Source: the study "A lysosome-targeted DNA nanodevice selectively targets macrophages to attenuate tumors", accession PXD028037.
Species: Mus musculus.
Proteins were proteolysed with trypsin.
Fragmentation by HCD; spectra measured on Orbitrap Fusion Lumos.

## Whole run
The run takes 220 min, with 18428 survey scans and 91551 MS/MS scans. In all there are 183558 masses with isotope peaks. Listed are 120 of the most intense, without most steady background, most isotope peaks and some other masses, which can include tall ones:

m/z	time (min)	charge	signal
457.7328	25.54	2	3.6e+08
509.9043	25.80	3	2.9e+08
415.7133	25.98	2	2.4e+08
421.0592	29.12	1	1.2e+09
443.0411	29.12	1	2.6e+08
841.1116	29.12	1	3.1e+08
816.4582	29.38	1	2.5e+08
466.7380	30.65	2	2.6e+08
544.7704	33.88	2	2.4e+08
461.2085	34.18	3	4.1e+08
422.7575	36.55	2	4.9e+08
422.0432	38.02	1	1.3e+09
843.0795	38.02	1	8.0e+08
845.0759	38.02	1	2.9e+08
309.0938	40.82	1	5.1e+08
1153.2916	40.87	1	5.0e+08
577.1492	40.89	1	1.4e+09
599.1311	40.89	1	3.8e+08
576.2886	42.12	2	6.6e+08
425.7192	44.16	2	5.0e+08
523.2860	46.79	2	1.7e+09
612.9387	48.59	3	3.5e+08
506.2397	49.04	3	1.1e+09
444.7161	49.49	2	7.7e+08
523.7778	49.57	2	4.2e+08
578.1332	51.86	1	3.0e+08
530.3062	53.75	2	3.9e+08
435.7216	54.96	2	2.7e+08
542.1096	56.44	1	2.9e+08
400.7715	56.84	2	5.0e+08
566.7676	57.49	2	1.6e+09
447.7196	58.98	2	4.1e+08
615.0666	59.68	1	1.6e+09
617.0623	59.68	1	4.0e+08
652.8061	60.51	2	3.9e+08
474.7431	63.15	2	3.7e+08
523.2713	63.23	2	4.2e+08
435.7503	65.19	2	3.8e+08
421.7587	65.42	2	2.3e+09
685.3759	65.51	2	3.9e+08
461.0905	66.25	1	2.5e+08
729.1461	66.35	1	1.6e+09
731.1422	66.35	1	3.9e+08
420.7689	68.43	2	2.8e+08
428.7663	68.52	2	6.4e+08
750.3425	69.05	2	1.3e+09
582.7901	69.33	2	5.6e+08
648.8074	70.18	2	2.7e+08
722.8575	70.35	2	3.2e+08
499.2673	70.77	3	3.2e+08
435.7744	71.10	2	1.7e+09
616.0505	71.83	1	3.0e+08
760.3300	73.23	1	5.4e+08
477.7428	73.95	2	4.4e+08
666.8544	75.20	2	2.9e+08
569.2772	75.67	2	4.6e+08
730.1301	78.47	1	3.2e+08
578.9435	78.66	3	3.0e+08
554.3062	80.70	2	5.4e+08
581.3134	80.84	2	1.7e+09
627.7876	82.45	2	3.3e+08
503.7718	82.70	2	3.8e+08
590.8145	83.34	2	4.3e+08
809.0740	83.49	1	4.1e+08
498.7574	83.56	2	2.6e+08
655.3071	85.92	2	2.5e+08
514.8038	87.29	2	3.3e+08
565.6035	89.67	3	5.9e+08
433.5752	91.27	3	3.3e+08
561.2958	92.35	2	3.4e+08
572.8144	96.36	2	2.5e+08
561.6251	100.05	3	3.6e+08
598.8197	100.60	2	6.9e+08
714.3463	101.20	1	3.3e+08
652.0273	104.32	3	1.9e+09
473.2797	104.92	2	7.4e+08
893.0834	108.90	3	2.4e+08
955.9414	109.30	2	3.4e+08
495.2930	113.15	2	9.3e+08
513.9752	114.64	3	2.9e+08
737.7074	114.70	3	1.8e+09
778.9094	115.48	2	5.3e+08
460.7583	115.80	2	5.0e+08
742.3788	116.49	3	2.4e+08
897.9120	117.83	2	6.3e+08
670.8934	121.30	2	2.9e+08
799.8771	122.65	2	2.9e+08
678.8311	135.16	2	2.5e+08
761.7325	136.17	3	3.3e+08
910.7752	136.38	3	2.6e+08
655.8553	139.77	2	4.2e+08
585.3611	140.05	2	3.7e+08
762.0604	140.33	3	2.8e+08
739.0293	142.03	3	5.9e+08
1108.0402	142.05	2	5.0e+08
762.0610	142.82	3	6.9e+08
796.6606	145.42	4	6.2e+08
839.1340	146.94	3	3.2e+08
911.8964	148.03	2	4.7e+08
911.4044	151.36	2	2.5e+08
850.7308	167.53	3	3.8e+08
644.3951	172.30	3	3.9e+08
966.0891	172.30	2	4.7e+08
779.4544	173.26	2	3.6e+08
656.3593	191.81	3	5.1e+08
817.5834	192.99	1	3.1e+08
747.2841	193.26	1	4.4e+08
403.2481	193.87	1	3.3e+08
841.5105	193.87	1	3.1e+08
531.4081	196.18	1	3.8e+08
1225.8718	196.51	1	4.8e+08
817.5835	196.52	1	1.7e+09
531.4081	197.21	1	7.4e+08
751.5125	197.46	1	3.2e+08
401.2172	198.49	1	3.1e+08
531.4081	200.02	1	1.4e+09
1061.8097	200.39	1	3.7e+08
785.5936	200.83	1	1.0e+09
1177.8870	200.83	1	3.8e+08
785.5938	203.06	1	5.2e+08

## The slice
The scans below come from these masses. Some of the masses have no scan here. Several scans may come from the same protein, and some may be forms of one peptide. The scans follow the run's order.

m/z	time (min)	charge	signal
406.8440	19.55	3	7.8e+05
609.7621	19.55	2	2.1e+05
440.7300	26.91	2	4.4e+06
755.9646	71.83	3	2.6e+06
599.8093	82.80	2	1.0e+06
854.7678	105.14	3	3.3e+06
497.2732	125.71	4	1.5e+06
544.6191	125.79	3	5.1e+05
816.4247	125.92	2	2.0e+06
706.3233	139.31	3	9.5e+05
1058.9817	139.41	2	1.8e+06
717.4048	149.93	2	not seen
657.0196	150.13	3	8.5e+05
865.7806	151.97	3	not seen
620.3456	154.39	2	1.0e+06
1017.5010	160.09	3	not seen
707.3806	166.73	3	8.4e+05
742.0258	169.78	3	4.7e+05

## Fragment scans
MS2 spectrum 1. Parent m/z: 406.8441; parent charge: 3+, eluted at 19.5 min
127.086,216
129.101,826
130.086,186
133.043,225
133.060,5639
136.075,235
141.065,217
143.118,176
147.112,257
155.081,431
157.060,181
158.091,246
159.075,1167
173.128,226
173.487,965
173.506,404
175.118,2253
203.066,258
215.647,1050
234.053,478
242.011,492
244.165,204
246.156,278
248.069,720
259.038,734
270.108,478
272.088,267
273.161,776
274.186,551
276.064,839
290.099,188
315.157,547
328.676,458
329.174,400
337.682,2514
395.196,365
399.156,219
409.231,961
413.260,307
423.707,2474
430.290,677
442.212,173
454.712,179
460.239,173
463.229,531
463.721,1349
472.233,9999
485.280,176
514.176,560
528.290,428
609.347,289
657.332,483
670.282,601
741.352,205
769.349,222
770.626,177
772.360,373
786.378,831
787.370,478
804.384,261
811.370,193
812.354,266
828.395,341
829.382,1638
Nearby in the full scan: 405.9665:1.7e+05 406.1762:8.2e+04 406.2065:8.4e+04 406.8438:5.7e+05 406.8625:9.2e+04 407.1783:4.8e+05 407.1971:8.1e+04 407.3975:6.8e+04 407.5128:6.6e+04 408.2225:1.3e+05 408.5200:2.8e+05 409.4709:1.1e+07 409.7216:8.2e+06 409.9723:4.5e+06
Hits:
1) DC[+57.0215]PGDEDRVR - 99%
Protein: Coiled-coil domain-containing protein 22 (Ccdc22, Q9JIG7)
Assignments:
- 127.086: PG-CO internal
- 133.043: C(cam) immonium
- 155.081: PG internal
- 158.091: y1-NH3
- 175.118: y1
- 215.647: y3++
- 248.069: a2
- 270.108: PGD internal
- 273.161: y4++
- 274.186: y2
- 276.064: b2
- 315.157: y8+++
- 328.676: y5-H2O++
- 329.174: y5-NH3++
- 337.682: y5++
- 395.196: y6++
- 413.260: y3-NH3
- 423.707: y7++
- 430.290: y3
- 463.229: y8-H2O++
- 463.721: y8-NH3++
- 472.233: y8++
- 514.176: PGDED internal
- 528.290: y4-NH3
- 657.332: y5-NH3
- 670.282: PGDEDR internal
- 772.360: y6-NH3
- 828.395: y7-H2O
- 829.382: y7-NH3

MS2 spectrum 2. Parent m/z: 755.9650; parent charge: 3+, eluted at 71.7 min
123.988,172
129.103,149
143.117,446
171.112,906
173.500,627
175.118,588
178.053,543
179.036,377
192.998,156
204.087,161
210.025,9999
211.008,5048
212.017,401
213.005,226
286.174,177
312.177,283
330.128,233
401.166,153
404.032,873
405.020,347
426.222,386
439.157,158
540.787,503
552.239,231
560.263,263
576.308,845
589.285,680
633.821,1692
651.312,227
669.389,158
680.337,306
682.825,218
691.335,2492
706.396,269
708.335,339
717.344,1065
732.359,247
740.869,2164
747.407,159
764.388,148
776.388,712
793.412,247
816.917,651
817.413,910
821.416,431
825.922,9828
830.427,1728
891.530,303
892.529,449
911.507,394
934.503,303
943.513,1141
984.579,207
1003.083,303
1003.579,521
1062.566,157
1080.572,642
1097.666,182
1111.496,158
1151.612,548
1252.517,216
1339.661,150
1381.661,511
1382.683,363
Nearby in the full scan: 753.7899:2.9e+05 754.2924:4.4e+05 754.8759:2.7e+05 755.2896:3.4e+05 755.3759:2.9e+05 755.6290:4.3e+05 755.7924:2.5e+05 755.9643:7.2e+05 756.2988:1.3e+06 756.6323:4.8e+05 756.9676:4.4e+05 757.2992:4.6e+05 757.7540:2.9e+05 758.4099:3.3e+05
Hits: unassigned

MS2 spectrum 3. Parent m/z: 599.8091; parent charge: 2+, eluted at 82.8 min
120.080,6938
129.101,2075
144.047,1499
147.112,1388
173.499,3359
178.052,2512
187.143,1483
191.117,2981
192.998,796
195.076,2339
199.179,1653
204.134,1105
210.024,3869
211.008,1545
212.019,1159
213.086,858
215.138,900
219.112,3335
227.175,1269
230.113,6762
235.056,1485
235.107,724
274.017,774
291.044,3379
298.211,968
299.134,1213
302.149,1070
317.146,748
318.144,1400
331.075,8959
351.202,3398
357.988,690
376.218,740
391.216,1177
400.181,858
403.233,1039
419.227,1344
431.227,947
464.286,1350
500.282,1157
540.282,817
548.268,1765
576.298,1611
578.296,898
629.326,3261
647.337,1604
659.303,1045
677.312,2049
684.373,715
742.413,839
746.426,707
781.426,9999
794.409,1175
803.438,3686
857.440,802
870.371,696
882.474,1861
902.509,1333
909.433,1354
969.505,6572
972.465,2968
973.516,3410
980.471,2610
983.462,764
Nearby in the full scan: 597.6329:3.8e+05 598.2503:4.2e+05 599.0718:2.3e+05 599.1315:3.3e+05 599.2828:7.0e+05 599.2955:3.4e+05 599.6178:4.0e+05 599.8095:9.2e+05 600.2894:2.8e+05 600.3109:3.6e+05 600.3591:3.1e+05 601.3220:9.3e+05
Hits:
1) TQSTPGYIFGK - 99%
Protein: Arachidonate 5-lipoxygenase-activating protein (Alox5ap, P30355)
Assignments:
- 120.080: F immonium
- 129.101: y1-H2O
- 147.112: y1
- 204.134: y2
- 213.086: b2-NH3
- 230.113: b2
- 299.134: b3-H2O
- 317.146: b3
- 318.144: PGY internal
- 351.202: y3
- 391.216: y7++
- 400.181: b4-H2O
- 431.227: PGYI internal
- 464.286: y4
- 540.282: y10-H2O++
- 578.296: PGYIF internal
- 684.373: y6
- 781.426: y7
- 882.474: y8
- 969.505: y9

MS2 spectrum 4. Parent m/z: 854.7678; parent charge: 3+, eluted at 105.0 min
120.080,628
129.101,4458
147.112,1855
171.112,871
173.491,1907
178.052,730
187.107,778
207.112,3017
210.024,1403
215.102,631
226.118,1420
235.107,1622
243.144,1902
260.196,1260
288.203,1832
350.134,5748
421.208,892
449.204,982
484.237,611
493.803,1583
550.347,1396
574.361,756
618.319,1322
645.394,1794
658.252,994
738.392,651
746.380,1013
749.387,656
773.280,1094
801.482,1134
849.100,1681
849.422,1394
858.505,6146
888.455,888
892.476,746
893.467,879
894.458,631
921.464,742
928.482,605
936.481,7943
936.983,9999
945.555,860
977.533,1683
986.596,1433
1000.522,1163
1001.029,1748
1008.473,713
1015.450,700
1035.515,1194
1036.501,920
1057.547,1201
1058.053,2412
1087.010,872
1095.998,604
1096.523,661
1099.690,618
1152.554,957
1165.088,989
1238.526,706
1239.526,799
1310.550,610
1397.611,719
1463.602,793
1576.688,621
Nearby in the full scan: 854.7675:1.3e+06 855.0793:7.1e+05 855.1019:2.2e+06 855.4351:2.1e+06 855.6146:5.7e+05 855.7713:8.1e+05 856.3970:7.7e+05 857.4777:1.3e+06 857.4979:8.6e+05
Hits:
1) SFDVNKPGC[+57.0215]EVDDLKGGVAGGSILK - 99%
Protein: Eukaryotic translation initiation factor 2 subunit 3, X-linked (Eif2s3x, Q9Z0N1) (or a close relative)
Assignments:
- 120.080: F immonium
- 129.101: y1-H2O
- 147.112: y1
- 171.112: VA internal
- 187.107: DV-CO internal
- 207.112: a2
- 215.102: DV internal
- 235.107: b2
- 243.144: NK internal
- 260.196: y2
- 350.134: b3
- 421.208: a4
- 449.204: b4
- 493.803: y11++
- 550.347: y12++
- 574.361: y6
- 645.394: y7
- 658.252: PGC[+57.0215]EVD internal
- 738.392: y22+++
- 801.482: y9
- 849.100: p-NH3+++
- 858.505: y10
- 936.481: y19++
- 936.983: y19++ iso1
- 986.596: y11
- 1000.522: y20++
- 1001.029: y20++ iso1
- 1057.547: y21++
- 1058.053: y21++ iso1
- 1087.010: b22-NH3++
- 1099.690: y12
- 1463.602: b13
- 1576.688: b14

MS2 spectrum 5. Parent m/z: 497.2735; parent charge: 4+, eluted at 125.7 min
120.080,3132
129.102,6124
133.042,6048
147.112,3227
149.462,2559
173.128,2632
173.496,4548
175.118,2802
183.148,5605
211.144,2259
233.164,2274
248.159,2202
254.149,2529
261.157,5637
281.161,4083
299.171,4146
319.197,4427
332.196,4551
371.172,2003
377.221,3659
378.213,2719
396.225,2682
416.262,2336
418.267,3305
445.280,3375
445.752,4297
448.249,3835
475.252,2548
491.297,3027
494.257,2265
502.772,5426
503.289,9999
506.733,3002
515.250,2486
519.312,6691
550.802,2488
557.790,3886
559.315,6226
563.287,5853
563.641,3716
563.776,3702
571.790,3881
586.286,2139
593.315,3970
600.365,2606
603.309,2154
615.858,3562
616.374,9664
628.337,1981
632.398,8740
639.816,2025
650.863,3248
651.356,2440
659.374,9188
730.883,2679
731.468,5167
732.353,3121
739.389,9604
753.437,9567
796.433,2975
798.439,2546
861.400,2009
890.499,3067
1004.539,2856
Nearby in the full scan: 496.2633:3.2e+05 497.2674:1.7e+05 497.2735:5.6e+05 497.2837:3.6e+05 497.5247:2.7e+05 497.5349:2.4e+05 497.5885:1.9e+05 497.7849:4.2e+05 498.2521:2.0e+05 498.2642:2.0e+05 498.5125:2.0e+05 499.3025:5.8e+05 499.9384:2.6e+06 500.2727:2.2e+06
Hits:
1) QGIPLC[+57.0215]SLINHHLSGLAR - 99%
Protein: Phosducin-like protein 3 (Pdcl3, Q8BVF2)
Assignments:
- 133.042: C(cam) immonium
- 175.118: y1
- 183.148: IP-CO internal
- 211.144: IP internal
- 281.161: b3-H2O
- 299.171: b3
- 377.221: y7++
- 378.213: b4-H2O
- 396.225: b4
- 416.262: y4
- 445.752: y8++
- 491.297: b5-H2O
- 494.257: y9-NH3++
- 502.772: y9++
- 503.289: y5
- 550.802: y10-NH3++
- 559.315: y10++
- 615.858: y11++
- 616.374: y6
- 650.863: y12-NH3++
- 659.374: y12++
- 739.389: y13++
- 753.437: y7
- 890.499: y8
- 1004.539: y9

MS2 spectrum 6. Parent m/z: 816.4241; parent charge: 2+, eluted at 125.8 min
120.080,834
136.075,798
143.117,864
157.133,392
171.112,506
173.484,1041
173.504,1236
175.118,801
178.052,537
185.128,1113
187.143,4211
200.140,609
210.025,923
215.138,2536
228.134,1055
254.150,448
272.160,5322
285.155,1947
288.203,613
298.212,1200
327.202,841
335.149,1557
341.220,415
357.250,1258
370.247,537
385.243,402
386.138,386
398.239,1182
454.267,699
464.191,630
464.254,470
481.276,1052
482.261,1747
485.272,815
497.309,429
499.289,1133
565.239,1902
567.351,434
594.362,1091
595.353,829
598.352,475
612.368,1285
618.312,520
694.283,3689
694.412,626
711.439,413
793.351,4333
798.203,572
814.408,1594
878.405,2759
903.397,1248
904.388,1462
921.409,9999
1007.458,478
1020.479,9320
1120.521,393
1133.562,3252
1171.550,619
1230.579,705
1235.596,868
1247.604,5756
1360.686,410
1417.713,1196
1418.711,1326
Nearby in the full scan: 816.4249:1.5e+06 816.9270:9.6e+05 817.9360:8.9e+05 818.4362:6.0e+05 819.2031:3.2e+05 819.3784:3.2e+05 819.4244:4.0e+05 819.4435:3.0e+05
Hits:
1) TLGINLVQVETEC[+57.0215]R - 99%
Protein: Coiled-coil domain-containing protein 22 (Ccdc22, Q9JIG7)
Assignments:
- 143.117: LG-CO internal
- 171.112: LG internal
- 175.118: y1
- 187.143: a2
- 200.140: IN-CO internal
- 215.138: b2
- 228.134: IN internal
- 254.150: b3-H2O
- 272.160: b3
- 285.155: GIN internal
- 327.202: NLV internal
- 335.149: y2
- 341.220: INL internal
- 357.250: a4
- 385.243: b4
- 398.239: LGIN internal
- 464.191: y3
- 481.276: b5-H2O
- 482.261: b5-NH3
- 499.289: b5
- 565.239: y4
- 594.362: b6-H2O
- 612.368: b6
- 694.283: y5
- 694.412: b7-NH3
- 711.439: b7
- 793.351: y6
- 903.397: y7-H2O
- 904.388: y7-NH3
- 921.409: y7
- 1020.479: y8
- 1133.562: y9
- 1230.579: y10-NH3
- 1247.604: y10
- 1360.686: y11
- 1417.713: y12
- 1418.711: y12 iso1

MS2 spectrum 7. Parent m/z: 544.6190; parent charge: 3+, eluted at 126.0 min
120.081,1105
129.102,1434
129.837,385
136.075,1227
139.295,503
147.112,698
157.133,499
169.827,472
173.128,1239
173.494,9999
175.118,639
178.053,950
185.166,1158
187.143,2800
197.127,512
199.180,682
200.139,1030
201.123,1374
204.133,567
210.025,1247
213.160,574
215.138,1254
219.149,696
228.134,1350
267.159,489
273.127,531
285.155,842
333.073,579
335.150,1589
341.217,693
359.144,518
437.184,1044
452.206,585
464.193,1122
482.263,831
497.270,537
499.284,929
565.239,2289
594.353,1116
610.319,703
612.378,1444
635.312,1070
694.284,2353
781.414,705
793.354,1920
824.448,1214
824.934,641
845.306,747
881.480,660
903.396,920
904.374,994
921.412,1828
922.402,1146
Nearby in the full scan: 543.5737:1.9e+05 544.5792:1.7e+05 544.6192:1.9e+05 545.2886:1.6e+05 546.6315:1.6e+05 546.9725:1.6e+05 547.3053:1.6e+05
Same neutral mass as scan 6, at another charge and at about the same time. Shared peaks include scan 6's b6, y1, y2, y3, y4, y5, y6 and y7.
Hits:
1) TLGINLVQVETEC[+57.0215]R - 99%
Protein: Coiled-coil domain-containing protein 22 (Ccdc22, Q9JIG7)
Assignments:
- 175.118: y1
- 187.143: a2
- 197.127: b2-H2O
- 215.138: b2
- 285.155: GIN internal
- 335.150: y2
- 341.217: INL internal
- 452.206: y7-H2O++
- 464.193: y3
- 482.263: b5-NH3
- 499.284: b5
- 565.239: y4
- 594.353: b6-H2O
- 612.378: b6
- 694.284: y5
- 793.354: y6
- 903.396: y7-H2O
- 904.374: y7-NH3
- 921.412: y7

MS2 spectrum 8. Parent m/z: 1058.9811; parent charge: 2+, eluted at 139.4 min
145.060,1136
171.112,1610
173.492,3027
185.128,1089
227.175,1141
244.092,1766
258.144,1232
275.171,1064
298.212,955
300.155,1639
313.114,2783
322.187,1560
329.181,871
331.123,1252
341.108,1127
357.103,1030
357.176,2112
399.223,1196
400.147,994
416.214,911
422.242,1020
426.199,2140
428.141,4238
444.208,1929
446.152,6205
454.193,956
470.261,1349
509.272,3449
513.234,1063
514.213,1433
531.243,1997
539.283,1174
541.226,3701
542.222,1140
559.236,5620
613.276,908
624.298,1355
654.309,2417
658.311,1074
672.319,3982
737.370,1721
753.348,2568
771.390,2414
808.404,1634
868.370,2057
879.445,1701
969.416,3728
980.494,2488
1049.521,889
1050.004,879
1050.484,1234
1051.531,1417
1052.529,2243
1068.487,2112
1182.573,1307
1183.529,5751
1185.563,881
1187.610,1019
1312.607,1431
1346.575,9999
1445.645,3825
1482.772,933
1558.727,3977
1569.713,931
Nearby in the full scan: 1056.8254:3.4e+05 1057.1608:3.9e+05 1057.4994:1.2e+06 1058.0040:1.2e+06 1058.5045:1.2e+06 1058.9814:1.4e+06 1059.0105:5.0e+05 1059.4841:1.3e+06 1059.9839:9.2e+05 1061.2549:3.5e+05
Hits:
1) DSN[+0.9840]GAILVYDVTDEDSFQK - 95%
Protein: Ras-related protein Rab-21 (Rab21, P35282)
Assignments:
- 185.128: AI internal
- 227.175: IL internal
- 244.092: N[+0.9840]GA internal
- 258.144: y2-NH3
- 275.171: y2
- 298.212: AIL internal
- 331.123: SN[+0.9840]GA internal
- 357.103: b4-H2O
- 357.176: N[+0.9840]GAI internal
- 422.242: y3
- 428.141: b5-H2O
- 446.152: b5
- 509.272: y4
- 531.243: a6
- 541.226: b6-H2O
- 559.236: b6
- 624.298: y5
- 654.309: b7-H2O
- 672.319: b7
- 753.348: y6
- 771.390: b8
- 868.370: y7
- 969.416: y8
- 1068.487: y9
- 1346.575: y11
- 1445.645: y12
- 1558.727: y13

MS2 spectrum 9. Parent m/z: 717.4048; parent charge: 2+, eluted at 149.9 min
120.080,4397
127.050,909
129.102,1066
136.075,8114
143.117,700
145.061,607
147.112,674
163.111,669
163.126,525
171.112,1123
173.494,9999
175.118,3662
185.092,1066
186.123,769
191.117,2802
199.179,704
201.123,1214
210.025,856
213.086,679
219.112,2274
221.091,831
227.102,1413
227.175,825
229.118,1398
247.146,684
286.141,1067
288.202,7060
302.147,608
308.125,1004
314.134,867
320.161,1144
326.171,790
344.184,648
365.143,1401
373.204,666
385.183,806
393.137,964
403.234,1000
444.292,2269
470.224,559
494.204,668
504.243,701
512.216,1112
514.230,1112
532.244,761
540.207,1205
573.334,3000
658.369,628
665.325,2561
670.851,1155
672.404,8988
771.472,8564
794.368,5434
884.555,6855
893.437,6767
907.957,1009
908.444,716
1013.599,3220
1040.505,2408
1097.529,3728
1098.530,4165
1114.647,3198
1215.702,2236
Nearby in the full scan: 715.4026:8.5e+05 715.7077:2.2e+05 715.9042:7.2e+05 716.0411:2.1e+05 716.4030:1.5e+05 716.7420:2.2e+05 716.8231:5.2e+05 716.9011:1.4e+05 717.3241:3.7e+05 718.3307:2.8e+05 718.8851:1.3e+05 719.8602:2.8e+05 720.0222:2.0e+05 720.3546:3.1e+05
Hits:
1) AFTTELVVEAVVR - 99%
Protein: Coiled-coil domain-containing protein 22 (Ccdc22, Q9JIG7)
Assignments:
- 120.080: F immonium
- 175.118: y1
- 191.117: a2
- 219.112: b2
- 302.147: b3-H2O
- 320.161: b3
- 326.171: TEL-H2O internal
- 344.184: TEL internal
- 444.292: y4
- 532.244: b5-H2O
- 573.334: y5
- 672.404: y6
- 771.472: y7
- 884.555: y8
- 1013.599: y9
- 1114.647: y10
- 1215.702: y11

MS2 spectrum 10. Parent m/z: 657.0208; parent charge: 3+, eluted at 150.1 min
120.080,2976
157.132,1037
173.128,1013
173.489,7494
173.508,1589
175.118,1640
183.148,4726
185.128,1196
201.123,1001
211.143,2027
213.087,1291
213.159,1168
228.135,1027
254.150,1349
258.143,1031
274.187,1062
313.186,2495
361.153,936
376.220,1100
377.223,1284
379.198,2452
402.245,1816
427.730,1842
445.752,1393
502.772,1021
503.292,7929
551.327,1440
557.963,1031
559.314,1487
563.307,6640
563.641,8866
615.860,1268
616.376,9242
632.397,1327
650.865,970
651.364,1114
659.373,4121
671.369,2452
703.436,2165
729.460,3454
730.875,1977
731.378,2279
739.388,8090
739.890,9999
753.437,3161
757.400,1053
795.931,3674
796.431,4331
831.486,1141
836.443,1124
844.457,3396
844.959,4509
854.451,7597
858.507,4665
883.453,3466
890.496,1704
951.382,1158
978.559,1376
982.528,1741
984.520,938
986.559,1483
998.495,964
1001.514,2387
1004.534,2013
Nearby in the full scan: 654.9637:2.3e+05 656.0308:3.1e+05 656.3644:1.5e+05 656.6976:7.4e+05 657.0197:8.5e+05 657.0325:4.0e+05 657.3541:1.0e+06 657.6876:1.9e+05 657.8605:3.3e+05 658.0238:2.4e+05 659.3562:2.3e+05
Relative to scan 5, this peptide measures about 17.02 Da lighter. Recurring here: that scan's y8, y8++, y9, y9++, y10++, y11++, y12++ and y13++. Moved by the same mass: that scan's b4 to 379.198.
Hits:
1) [-17.0265]-QGIPLC[+57.0215]SLINHHLSGLAR - 99%
Protein: Phosducin-like protein 3 (Pdcl3, Q8BVF2)
Assignments:
- 175.118: y1
- 254.150: a3
- 258.143: LSG internal
- 361.153: LC[+57.0215]S internal
- 377.223: y7++
- 379.198: b4
- 445.752: y8++
- 502.772: y9++
- 503.292: y5
- 559.314: y10++
- 563.307: y15+++
- 563.641: y15+++ iso1
- 615.860: y11++
- 616.376: y6
- 650.865: y12-NH3++
- 651.364: y12-NH3++ iso1
- 659.373: y12++
- 730.875: y13-NH3++
- 731.378: y13-NH3++ iso1
- 739.388: y13++
- 739.890: y13++ iso1
- 753.437: y7
- 795.931: y14++
- 796.431: y14++ iso1
- 844.457: y15++
- 844.959: y15++ iso1
- 890.496: y8
- 1004.534: y9
Another precursor seems to contribute: NSLKDLPDVQELITQVR, charge 3, m/z 656.70; its peaks: y2 274.187, y3 402.245, b6 671.369, y6 729.460, y7 858.507, b8 883.453, y8 986.559

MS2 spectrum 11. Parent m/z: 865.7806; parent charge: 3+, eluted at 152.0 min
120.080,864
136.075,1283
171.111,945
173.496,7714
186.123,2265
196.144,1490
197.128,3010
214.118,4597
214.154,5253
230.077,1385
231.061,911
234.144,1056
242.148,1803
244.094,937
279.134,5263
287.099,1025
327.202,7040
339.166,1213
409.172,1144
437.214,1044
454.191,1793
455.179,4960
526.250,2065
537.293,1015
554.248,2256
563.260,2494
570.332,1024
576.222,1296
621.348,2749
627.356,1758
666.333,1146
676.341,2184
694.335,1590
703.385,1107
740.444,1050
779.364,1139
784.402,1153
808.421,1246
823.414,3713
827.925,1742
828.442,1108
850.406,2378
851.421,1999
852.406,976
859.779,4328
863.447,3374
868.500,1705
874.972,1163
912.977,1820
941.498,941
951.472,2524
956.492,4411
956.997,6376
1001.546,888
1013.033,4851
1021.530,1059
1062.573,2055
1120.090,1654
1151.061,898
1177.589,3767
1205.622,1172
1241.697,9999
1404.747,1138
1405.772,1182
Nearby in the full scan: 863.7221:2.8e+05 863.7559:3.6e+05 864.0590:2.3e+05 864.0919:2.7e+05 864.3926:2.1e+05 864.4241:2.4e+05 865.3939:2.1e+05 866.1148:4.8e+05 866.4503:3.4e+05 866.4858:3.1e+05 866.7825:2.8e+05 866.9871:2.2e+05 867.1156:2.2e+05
Hits:
1) QIDDVLSVASVRPAVLQVEC[+57.0215]HPY - 99%
Protein: Aldo-keto reductase family 1 member A1 (Akr1a1, Q9JII6)
Assignments:
- 136.075: Y immonium
- 214.154: a2
- 242.148: b2
- 279.134: y2
- 339.166: b3-H2O
- 454.191: b4-H2O
- 455.179: b4-NH3
- 554.248: b5-NH3
- 576.222: y4
- 666.333: b6-H2O
- 784.402: y13++
- 827.925: y14++
- 859.779: p-H2O+++
- 863.447: y15++
- 912.977: y16++
- 941.498: b9
- 956.492: y17++
- 956.997: y17++ iso1
- 1001.546: b19-H2O++
- 1013.033: y18++
- 1062.573: y19++
- 1120.090: y20++
- 1177.589: y21++

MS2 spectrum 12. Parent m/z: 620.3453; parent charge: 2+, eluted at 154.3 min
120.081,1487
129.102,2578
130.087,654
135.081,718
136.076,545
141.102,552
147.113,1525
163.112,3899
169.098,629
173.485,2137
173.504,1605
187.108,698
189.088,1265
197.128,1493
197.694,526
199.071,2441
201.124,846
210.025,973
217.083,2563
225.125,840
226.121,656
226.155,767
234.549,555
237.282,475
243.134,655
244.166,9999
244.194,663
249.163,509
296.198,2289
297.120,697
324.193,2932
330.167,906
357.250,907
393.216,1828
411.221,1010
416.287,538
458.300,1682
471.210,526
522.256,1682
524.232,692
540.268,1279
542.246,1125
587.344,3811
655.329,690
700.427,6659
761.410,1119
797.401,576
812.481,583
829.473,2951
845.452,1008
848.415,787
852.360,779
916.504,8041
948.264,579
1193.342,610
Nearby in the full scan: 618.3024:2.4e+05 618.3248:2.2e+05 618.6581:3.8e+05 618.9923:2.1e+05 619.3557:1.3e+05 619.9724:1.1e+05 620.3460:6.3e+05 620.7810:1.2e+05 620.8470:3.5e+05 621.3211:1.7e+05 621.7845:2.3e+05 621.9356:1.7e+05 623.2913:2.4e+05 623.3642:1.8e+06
Hits:
1) [-17.0265]-QLVSELETLPK - 99%
Protein: Coiled-coil domain-containing protein 22 (Ccdc22, Q9JIG7)
Assignments:
- 129.102: y1-H2O
- 130.087: y1-NH3
- 147.113: y1
- 169.098: VS-H2O internal
- 187.108: VS internal
- 189.088: SE-CO internal
- 197.128: a2
- 199.071: SE-H2O internal
- 217.083: SE internal
- 225.125: b2
- 226.155: y2-H2O
- 243.134: EL internal
- 244.166: y2
- 296.198: a3
- 324.193: b3
- 330.167: SEL internal
- 357.250: y3
- 393.216: b4-H2O
- 411.221: b4
- 458.300: y4
- 522.256: b5-H2O
- 540.268: b5
- 587.344: y5
- 700.427: y6
- 829.473: y7
- 916.504: y8

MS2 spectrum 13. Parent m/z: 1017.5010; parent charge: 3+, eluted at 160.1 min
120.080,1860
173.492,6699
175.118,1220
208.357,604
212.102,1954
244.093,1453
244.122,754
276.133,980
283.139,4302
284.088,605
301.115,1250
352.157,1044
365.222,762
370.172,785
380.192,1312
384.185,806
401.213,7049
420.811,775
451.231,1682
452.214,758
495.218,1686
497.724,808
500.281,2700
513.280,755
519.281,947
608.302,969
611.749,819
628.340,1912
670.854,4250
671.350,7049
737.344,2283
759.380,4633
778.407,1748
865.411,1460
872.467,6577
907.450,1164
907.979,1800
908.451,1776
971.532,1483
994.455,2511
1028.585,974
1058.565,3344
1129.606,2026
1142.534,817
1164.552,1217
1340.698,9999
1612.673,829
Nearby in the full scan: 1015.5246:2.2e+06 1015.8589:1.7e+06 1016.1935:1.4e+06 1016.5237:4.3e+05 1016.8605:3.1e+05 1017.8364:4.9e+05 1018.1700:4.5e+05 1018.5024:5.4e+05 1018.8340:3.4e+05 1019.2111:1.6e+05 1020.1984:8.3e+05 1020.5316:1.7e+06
Hits:
1) VAPPNADLEQEFQDGVPNASVIMQVPER - 99%
Protein: Mitochondrial fission factor (Mff, Q6PCP5)
Assignments:
- 120.080: F immonium
- 175.118: y1
- 212.102: PN internal
- 244.093: QD internal
- 276.133: FQ internal
- 283.139: PNA internal
- 301.115: NAD internal
- 370.172: PNAS internal
- 380.192: y6++
- 384.185: y3-NH3
- 401.213: y3
- 495.218: PPNAD internal
- 500.281: y4
- 608.302: PPNADL internal
- 628.340: y5
- 670.854: y12++
- 759.380: y6
- 778.407: b8
- 872.467: y7
- 907.450: b9
- 971.532: y8
- 1058.565: y9
- 1129.606: y10
- 1164.552: b11
- 1340.698: y12

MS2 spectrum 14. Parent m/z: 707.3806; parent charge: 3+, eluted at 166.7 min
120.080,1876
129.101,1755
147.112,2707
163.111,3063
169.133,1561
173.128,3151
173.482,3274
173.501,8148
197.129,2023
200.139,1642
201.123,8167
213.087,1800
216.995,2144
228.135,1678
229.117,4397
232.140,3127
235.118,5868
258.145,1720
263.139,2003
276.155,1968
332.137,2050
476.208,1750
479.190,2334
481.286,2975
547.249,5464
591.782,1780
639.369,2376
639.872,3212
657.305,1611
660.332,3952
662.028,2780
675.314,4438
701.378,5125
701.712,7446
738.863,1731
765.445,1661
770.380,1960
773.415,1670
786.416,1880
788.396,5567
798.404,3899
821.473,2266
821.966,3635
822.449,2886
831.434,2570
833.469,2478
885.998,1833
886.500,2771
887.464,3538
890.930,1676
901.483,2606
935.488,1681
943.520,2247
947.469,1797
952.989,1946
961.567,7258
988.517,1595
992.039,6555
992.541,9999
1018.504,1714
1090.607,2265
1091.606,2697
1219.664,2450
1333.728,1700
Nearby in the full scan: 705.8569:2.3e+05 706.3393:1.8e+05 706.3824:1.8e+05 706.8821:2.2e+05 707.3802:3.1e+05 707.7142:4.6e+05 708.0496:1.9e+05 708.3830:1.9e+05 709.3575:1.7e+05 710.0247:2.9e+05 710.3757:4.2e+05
Hits: no confident match

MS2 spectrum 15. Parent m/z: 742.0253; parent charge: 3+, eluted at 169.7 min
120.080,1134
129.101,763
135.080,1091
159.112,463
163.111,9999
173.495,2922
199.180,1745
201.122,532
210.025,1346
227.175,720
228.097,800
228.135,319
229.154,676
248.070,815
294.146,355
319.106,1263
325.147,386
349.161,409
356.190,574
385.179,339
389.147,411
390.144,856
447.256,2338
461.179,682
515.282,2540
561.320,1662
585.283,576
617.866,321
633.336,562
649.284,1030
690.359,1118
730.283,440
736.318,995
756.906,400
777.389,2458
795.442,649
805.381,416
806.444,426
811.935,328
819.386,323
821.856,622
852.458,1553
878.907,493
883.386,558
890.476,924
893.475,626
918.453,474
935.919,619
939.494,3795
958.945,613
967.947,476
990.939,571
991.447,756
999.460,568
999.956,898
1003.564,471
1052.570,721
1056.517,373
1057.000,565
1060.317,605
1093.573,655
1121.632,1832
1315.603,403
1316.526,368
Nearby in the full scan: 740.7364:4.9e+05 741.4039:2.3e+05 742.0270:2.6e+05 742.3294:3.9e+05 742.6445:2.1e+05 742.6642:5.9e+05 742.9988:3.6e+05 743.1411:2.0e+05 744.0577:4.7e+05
Hits:
1) ILQNIQVFDFTFSPEEM[+15.9949]K, carrying a sodium ion in place of a proton (+21.982 Da) at an undetermined site - 40%
Protein: Aldo-keto reductase family 1 member A1 (Akr1a1, Q9JII6), if the peptide is right
Assignments:
- 120.080: F immonium
- 129.101: y1-H2O
- 199.180: a2
- 227.175: b2
- 294.146: y2
- 325.147: y5++
- 649.284: y5
- 736.318: y6
- 819.386: y7-CH4SO
- 821.856: y13++
- 883.386: y7
- 990.939: y16-NH3++
- 991.447: y16-NH3++ iso1
- 999.460: y16++
- 999.956: y16++ iso1
- 1093.573: b9

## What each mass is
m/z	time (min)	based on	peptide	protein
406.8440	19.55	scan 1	DC[+57.0215]PGDEDRVR	Ccdc22
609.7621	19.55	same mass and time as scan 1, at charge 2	DC[+57.0215]PGDEDRVR	Ccdc22
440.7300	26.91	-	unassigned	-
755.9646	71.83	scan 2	unassigned	-
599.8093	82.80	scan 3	TQSTPGYIFGK	Alox5ap
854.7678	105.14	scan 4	SFDVNKPGC[+57.0215]EVDDLKGGVAGGSILK	Eif2s3x (or a close relative)
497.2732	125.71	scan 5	QGIPLC[+57.0215]SLINHHLSGLAR	Pdcl3
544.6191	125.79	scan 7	TLGINLVQVETEC[+57.0215]R	Ccdc22
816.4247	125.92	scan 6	TLGINLVQVETEC[+57.0215]R	Ccdc22
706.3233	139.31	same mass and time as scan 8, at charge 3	DSN[+0.9840]GAILVYDVTDEDSFQK	Rab21
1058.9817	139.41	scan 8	DSN[+0.9840]GAILVYDVTDEDSFQK	Rab21
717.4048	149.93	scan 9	AFTTELVVEAVVR	Ccdc22
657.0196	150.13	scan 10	[-17.0265]-QGIPLC[+57.0215]SLINHHLSGLAR	Pdcl3
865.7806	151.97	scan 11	QIDDVLSVASVRPAVLQVEC[+57.0215]HPY	Akr1a1
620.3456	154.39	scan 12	[-17.0265]-QLVSELETLPK	Ccdc22
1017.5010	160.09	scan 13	VAPPNADLEQEFQDGVPNASVIMQVPER	Mff
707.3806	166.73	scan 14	unassigned	-
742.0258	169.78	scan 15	ILQNIQVFDFTFSPEEM[+15.9949]K plus a sodium ion in place of a proton (+21.982 Da), site not determined (only a guess)	Akr1a1, if the peptide is right

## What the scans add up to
- Scans 1, 6, 7, 9 and 12: 4 peptides of Coiled-coil domain-containing protein 22 (Ccdc22, Q9JIG7). These scans cover residues 28-40, 221-230, 357-370 and 476-486 of its 627 residues.